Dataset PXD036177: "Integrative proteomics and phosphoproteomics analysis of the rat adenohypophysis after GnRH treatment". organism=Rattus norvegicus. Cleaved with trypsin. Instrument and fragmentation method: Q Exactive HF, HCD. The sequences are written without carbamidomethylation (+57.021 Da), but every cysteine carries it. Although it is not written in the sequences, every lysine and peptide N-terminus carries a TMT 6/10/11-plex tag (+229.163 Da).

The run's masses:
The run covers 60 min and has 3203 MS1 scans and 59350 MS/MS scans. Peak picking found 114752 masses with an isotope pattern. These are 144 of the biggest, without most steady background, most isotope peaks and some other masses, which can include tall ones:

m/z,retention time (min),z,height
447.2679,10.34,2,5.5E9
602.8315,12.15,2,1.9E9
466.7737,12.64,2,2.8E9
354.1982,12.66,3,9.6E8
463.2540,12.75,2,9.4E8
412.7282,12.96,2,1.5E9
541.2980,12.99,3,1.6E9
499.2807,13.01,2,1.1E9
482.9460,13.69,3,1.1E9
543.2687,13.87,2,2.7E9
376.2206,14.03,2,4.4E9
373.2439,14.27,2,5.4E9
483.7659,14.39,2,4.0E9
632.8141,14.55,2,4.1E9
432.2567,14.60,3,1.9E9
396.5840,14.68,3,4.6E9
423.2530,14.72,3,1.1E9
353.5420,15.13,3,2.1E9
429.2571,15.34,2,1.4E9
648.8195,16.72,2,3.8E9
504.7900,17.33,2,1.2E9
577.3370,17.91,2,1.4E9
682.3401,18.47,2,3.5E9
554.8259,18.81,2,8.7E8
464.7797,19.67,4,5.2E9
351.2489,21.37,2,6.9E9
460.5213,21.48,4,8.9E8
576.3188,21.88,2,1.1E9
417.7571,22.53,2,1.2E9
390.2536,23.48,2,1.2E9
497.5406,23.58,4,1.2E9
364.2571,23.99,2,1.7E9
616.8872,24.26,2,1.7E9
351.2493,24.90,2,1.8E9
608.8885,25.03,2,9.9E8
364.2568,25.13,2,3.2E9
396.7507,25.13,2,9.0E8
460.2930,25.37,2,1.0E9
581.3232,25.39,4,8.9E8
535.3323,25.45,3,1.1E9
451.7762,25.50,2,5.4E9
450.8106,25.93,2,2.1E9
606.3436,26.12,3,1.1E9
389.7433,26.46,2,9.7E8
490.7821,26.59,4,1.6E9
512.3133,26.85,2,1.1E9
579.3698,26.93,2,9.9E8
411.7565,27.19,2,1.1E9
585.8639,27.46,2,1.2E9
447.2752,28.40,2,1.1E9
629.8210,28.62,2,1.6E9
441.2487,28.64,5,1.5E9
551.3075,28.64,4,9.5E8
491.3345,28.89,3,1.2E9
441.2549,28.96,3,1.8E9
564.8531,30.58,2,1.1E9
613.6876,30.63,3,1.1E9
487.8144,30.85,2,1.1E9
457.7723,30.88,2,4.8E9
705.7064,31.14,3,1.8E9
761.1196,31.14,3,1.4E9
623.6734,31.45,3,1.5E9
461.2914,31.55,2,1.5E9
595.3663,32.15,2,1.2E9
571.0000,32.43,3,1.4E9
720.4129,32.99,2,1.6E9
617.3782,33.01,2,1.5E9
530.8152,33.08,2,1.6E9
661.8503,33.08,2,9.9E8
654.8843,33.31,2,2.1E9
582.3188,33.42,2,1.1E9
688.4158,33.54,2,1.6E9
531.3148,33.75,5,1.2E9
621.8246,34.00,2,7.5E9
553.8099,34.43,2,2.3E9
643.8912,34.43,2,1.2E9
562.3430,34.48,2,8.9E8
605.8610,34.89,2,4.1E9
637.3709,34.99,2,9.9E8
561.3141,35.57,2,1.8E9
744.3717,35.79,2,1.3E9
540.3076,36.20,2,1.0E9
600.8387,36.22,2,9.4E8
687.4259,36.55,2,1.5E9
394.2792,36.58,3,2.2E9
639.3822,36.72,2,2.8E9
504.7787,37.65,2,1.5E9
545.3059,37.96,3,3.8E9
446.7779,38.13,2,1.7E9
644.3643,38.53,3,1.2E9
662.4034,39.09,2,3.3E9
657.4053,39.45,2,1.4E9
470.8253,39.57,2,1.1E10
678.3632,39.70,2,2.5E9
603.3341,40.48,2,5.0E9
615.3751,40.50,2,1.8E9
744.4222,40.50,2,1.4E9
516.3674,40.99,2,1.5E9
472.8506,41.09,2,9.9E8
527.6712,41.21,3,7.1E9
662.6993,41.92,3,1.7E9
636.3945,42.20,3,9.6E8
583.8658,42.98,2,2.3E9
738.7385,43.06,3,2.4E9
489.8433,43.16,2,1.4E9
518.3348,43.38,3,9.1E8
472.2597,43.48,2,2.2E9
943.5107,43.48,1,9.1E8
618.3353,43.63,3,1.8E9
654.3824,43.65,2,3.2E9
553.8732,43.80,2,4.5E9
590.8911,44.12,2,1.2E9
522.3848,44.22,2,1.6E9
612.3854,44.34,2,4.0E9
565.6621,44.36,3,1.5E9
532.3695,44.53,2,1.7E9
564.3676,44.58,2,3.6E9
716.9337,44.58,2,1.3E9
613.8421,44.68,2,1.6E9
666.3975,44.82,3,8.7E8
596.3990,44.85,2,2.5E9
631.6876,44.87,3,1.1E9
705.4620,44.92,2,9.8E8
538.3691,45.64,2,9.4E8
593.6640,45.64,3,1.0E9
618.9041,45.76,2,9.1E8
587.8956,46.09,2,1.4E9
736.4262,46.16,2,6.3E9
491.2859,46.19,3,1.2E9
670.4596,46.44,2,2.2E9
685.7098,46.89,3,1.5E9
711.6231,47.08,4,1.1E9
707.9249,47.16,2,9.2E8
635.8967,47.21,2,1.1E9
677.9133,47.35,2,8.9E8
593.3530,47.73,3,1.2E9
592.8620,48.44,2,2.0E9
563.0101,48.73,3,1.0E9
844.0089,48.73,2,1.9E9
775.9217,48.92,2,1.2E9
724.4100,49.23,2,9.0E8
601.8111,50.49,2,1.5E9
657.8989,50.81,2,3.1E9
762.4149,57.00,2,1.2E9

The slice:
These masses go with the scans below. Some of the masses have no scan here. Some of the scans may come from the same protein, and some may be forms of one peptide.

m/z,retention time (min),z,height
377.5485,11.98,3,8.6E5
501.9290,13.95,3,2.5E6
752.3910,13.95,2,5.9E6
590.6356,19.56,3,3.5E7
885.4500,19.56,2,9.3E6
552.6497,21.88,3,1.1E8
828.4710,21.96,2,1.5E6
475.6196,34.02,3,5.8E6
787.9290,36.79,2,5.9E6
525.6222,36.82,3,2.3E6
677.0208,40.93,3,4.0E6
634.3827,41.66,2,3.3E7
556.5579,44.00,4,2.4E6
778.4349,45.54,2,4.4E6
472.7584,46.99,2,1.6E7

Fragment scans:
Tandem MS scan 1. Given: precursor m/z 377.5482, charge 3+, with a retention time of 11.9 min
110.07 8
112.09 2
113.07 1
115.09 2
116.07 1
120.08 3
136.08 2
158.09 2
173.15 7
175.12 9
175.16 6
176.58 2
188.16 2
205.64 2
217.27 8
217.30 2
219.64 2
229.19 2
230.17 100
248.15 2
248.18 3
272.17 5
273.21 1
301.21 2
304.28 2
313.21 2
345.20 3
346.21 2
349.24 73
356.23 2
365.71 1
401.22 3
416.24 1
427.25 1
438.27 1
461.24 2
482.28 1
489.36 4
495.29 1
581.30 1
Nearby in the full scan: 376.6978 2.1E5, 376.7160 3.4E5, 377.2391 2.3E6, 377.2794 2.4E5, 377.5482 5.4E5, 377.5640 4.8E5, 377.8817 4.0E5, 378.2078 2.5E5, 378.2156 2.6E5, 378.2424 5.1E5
Peak identities: 175.12 (y(1) +R), 272.17 (y(2) +P), 401.22 (y(3) +E), 301.21 (b(1) +A), 461.24 (b(2) +C), 365.71 (b(4)^2 +IR), 158.09 (y(1)-NH3), 273.21 (a(1)), 112.09 (imm(R-NH3)), 230.17 (intact tag)
Top hit: ACIREPR - strong, 90%

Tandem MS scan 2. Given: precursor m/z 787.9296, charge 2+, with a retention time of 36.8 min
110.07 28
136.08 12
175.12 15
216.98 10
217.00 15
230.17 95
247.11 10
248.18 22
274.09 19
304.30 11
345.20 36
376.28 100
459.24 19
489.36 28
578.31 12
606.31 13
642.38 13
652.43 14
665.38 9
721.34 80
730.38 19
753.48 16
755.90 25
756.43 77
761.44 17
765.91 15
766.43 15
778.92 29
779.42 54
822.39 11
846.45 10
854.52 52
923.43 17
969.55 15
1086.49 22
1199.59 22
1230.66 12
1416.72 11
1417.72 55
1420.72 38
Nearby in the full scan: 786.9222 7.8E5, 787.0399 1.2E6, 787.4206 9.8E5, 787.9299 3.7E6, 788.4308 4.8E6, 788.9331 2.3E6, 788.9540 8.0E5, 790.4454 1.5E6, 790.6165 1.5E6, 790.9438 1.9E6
Peak identities: 376.28 (y(1) +K), 489.36 (y(2) +I), 652.43 (y(3) +Y), 753.48 (y(4) +T), 854.52 (y(5) +T), 969.55 (y(6) +D), 1230.66 (y(8) +NF), 345.20 (b(1) +D), 459.24 (b(2) +N), 606.31 (b(3) +F), 721.34 (b(4) +D), 822.39 (b(5) +T), 923.43 (b(6) +T), 1086.49 (b(7) +Y), 1199.59 (b(8) +I), 578.31 (a(3)), 778.92 (p-H2O^2), 779.42 (p-NH3^2), 136.08 (imm(Y)), 230.17 (intact tag)
Top hit: DNFDTTYIK - very strong, 99%

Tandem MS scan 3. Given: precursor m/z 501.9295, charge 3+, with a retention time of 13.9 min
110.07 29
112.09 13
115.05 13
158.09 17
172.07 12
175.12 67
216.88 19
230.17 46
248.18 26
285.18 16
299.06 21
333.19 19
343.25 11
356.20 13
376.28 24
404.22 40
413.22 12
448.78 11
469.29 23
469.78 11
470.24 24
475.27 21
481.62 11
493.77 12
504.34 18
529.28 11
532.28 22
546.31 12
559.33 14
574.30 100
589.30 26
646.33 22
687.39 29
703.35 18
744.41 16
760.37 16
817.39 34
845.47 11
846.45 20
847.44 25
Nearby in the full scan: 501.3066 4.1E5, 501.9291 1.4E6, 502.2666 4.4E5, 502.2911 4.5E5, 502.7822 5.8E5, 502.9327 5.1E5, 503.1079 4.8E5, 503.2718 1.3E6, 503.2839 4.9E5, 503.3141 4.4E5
Peak identities: 175.12 (y(1) +R), 333.19 (y(3) +GT), 404.22 (y(4) +A), 475.27 (y(5) +A), 532.28 (y(6) +G), 589.30 (y(7) +G), 646.33 (y(8) +G), 703.35 (y(9) +G), 760.37 (y(10) +G), 817.39 (y(11) +G), 574.30 (b(4)), 687.39 (b(5) +L), 744.41 (b(6) +G), 158.09 (y(1)-NH3), 546.31 (a(4)), 115.05 (int(GG)), 172.07 (int(GGG)), 112.09 (imm(R-NH3)), 230.17 (intact tag)
Top hit: GSEALGGGGGGAAGTR - very strong, 99%

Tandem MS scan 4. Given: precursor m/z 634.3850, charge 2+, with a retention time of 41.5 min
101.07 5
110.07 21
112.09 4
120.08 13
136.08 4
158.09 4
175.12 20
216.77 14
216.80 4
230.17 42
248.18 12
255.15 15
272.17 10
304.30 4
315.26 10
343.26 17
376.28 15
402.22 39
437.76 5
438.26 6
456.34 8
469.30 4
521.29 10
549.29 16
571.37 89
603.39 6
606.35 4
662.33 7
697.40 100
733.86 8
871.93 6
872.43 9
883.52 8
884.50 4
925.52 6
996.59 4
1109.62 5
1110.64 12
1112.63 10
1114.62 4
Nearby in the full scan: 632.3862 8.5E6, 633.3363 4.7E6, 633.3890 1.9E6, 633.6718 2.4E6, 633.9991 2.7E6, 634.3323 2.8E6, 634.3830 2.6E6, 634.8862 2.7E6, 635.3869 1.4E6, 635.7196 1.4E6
Peak identities: 175.12 (y(1) +R), 272.17 (y(2) +P), 697.40 (y(6)), 925.52 (y(8) +LD), 343.26 (b(1) +L), 456.34 (b(2) +L), 571.37 (b(3) +D), 883.52 (b(6) +PSQ), 996.59 (b(7) +I), 158.09 (y(1)-NH3), 255.15 (y(2)-NH3), 315.26 (a(1)), 101.07 (imm(Q)), 112.09 (imm(R-NH3)), 230.17 (intact tag)
Top hit: LLDPSQIPR - very strong, 99%

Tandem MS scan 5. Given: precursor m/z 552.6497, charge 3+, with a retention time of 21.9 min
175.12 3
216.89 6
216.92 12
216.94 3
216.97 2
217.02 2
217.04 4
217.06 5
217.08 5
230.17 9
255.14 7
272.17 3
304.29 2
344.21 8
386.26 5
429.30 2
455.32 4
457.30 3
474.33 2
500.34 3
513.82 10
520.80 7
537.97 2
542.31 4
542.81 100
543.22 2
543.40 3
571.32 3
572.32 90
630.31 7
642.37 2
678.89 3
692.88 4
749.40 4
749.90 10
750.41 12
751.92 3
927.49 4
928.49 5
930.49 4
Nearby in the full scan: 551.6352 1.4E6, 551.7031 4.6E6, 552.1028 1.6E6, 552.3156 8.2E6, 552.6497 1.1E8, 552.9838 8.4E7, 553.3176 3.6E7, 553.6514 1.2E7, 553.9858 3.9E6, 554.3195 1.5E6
Peak identities: 175.12 (y(1) +R), 272.17 (y(2) +P), 630.31 (y(5) +PCT), 542.81 (y(7)^2 +PK), 344.21 (b(1) +N), 457.30 (b(2) +I), 572.32 (b(3) +D), 513.82 (b(5)^2 +PK), 642.37 (b(7)^2 +PC), 692.88 (b(8)^2 +T), 255.14 (y(2)-NH3), 429.30 (a(2)), 455.32 (int(PK)), 230.17 (intact tag)
Top hit: NIDPKPCTPR - very strong, 99%

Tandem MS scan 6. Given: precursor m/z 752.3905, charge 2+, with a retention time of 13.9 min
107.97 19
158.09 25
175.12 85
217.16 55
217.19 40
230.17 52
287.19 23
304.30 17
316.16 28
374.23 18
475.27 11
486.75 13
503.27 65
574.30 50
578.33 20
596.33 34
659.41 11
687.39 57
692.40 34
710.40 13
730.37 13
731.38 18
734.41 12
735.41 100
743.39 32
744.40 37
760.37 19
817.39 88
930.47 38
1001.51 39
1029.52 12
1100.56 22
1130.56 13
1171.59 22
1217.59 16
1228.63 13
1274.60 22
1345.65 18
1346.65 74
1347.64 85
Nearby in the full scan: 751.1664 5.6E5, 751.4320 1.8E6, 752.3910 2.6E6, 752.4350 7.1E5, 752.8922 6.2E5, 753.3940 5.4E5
The same neutral mass as scan 3, at another charge and at about the same time. The peaks in common include scan 3's b(4), b(5), y(1), y(5), y(10) and y(11).
Peak identities: 175.12 (y(1) +R), 475.27 (y(5)), 760.37 (y(10)), 817.39 (y(11) +G), 930.47 (y(12) +L), 1001.51 (y(13) +A), 1130.56 (y(14) +E), 1217.59 (y(15) +S), 287.19 (b(1) +G), 374.23 (b(2) +S), 503.27 (b(3) +E), 574.30 (b(4) +A), 687.39 (b(5) +L), 1029.52 (b(11)), 1100.56 (b(12) +A), 1171.59 (b(13) +A), 1228.63 (b(14) +G), 158.09 (y(1)-NH3), 316.16 (y(3)-NH3), 743.39 (p-H2O^2), 230.17 (intact tag)
Top hit: GSEALGGGGGGAAGTR - very strong, 99%

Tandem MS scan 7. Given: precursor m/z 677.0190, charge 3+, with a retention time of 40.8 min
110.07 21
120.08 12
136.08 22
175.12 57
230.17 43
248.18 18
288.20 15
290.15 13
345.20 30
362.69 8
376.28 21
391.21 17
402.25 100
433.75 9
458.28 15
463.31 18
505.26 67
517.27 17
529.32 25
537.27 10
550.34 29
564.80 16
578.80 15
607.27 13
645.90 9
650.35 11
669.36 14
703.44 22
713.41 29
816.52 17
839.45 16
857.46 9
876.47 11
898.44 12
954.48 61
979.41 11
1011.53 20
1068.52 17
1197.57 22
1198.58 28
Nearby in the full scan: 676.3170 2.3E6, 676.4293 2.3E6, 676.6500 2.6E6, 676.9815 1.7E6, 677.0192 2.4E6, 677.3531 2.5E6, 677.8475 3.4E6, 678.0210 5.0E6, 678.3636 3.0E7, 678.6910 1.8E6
Peak identities: 175.12 (y(1) +R), 288.20 (y(2) +L), 979.41 (y(8)), 607.27 (y(10)^2 +PH), 703.44 (b(5)), 816.52 (b(6) +I), 110.07 (imm(H)), 120.08 (imm(F)), 230.17 (intact tag)
Top hit: IFVGGIPHN(deam)CGETELR - weak, 55%

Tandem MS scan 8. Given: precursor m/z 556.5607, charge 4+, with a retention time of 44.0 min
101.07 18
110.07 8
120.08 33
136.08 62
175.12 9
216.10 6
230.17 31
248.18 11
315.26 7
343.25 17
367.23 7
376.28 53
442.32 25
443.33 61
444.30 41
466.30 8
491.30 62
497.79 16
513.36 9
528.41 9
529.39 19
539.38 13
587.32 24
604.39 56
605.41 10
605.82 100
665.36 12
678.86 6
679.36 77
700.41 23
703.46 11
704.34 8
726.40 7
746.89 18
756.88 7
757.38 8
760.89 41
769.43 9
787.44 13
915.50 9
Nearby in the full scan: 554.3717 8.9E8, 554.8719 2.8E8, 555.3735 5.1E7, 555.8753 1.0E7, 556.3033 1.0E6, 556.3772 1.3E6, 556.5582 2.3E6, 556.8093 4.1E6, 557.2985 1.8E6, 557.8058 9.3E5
Peak identities: 376.28 (y(1) +K), 491.30 (y(2) +D), 604.39 (y(3) +L), 703.46 (y(4) +V), 497.79 (b(4)^2), 605.82 (b(6)^2 +TD), 679.36 (b(7)^2 +F), 760.89 (b(8)^2 +Y), 120.08 (imm(F)), 136.08 (imm(Y)), 230.17 (intact tag)
Top hit: EKYDTDFYVLDK - very strong, 99%

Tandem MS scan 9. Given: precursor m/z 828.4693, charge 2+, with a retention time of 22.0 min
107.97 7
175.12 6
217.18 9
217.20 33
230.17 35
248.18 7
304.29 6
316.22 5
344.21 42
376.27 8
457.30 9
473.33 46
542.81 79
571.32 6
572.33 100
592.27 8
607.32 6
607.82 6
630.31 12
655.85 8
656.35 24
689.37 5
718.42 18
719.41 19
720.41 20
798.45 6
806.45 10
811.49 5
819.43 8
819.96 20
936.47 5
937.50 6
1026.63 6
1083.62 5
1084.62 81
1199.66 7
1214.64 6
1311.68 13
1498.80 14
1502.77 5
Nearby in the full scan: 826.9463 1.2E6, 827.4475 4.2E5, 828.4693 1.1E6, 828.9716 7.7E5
The same neutral mass as scan 5, in a different charge state and at about the same time. Shared peaks include that scan's b(1), b(2), b(3), y(1), y(5) and y(7)^2.
Peak identities: 175.12 (y(1) +R), 630.31 (y(5)), 1084.62 (y(7) +PK), 542.81 (y(7)^2), 1199.66 (y(8) +D), 344.21 (b(1) +N), 457.30 (b(2) +I), 572.33 (b(3) +D), 1026.63 (b(5) +PK), 316.22 (a(1)), 819.96 (p-NH3^2), 230.17 (intact tag)
Top hit: NIDPKPCTPR - strong, 95%

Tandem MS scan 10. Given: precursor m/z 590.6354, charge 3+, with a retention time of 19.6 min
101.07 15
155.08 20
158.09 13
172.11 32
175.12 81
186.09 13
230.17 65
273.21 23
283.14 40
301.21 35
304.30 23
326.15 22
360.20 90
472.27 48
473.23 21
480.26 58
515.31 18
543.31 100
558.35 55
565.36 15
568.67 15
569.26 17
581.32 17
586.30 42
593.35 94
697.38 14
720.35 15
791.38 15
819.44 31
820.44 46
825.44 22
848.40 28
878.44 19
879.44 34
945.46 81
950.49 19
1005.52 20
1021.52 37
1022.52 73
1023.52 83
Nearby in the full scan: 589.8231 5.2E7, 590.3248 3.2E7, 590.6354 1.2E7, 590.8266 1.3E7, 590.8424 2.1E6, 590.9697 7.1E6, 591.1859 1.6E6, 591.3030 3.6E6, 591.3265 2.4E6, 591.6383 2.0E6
Peak identities: 175.12 (y(1) +R), 720.35 (y(6)), 791.38 (y(7) +A), 848.40 (y(8) +G), 945.46 (y(9) +P), 473.23 (y(9)^2), 472.27 (b(2) +NQ), 543.31 (b(3) +A), 697.38 (b(5) +PG), 825.44 (b(6) +Q), 158.09 (y(1)-NH3), 515.31 (a(3)), 283.14 (int(PGQ)), 101.07 (imm(Q)), 230.17 (intact tag)
Top hit: NQAPGQPGASQWGSR - very strong, 99%

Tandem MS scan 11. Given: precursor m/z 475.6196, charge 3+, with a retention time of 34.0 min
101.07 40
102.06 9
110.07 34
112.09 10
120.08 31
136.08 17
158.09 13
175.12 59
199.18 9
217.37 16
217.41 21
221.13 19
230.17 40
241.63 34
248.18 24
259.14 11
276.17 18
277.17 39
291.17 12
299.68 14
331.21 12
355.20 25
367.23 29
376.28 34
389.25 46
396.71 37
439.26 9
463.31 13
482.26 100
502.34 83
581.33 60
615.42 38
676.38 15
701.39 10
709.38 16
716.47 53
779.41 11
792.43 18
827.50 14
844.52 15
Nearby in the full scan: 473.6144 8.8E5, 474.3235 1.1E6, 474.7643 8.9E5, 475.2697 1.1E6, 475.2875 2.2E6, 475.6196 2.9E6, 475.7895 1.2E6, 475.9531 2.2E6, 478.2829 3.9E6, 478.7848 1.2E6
Peak identities: 175.12 (y(1) +R), 276.17 (y(2) +T), 389.25 (y(3) +L), 502.34 (y(4) +L), 615.42 (y(5) +L), 716.47 (y(6) +T), 844.52 (y(7) +Q), 367.23 (b(1) +H), 482.26 (b(2) +D), 241.63 (b(2)^2), 581.33 (b(3) +V), 291.17 (b(3)^2), 709.38 (b(4) +Q), 355.20 (b(4)^2), 158.09 (y(1)-NH3), 259.14 (y(2)-NH3), 827.50 (y(7)-NH3), 396.71 (b(5)-H2O^2), 101.07 (imm(Q)), 110.07 (imm(H)), 112.09 (imm(R-NH3)), 230.17 (intact tag)
Top hit: HDVQTLLLTR - very strong, 99%

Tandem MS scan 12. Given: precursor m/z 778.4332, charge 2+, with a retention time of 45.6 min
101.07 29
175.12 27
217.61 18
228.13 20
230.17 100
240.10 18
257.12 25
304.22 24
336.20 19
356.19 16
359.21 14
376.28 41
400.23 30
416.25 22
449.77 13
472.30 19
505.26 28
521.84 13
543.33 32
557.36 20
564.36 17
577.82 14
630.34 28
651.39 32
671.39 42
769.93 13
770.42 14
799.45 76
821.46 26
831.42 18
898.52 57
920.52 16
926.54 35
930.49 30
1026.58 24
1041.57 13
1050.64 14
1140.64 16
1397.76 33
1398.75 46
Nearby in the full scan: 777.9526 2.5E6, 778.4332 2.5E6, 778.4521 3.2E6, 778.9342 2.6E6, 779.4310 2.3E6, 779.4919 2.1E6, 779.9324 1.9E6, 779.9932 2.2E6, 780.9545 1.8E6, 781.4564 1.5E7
Peak identities: 376.28 (y(1) +K), 359.21 (b(1) +E), 101.07 (imm(Q)), 230.17 (intact tag)
Top hit: ESMAQFLSGK - weak, 60%

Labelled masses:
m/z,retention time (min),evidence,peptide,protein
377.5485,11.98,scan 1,ACIREPR,Samd9l
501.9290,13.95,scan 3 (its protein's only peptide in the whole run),GSEALGGGGGGAAGTR,Slc6a11 (rests on one peptide)
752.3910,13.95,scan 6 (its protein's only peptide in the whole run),GSEALGGGGGGAAGTR,Slc6a11 (rests on one peptide)
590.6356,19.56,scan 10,NQAPGQPGASQWGSR,Dazap1
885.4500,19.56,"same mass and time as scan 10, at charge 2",NQAPGQPGASQWGSR,Dazap1
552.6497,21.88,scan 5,NIDPKPCTPR,Dazap1
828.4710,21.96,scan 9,NIDPKPCTPR,Dazap1
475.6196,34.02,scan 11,HDVQTLLLTR,Samd9l
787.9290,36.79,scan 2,DNFDTTYIK,Samd9l
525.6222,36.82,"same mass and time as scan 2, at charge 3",DNFDTTYIK,Samd9l
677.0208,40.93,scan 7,IFVGGIPHN(deam)CGETELR (uncertain),"Dazap1, if the peptide is right"
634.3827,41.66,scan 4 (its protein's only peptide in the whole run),LLDPSQIPR,Alg8 (rests on one peptide)
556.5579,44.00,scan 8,EKYDTDFYVLDK,Dars1
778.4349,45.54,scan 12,ESMAQFLSGK (uncertain),"Samd9l, if the peptide is right"
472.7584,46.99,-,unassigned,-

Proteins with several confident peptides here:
- Scans 1, 2 and 11: 3 peptides of Sterile alpha motif domain containing 9 like (Samd9l, A0A8I6AKY8). These scans cover residues 278-284, 884-892 and 1023-1032 of its 1574 residues. Scan 12 may belong here too.
- Scans 5, 9 and 10: 2 peptides of DAZ-associated protein 1 (Dazap1, A0A8J8XF56). These scans cover residues 79-88 and 195-209 of its 406 residues. Scan 7 may belong here too.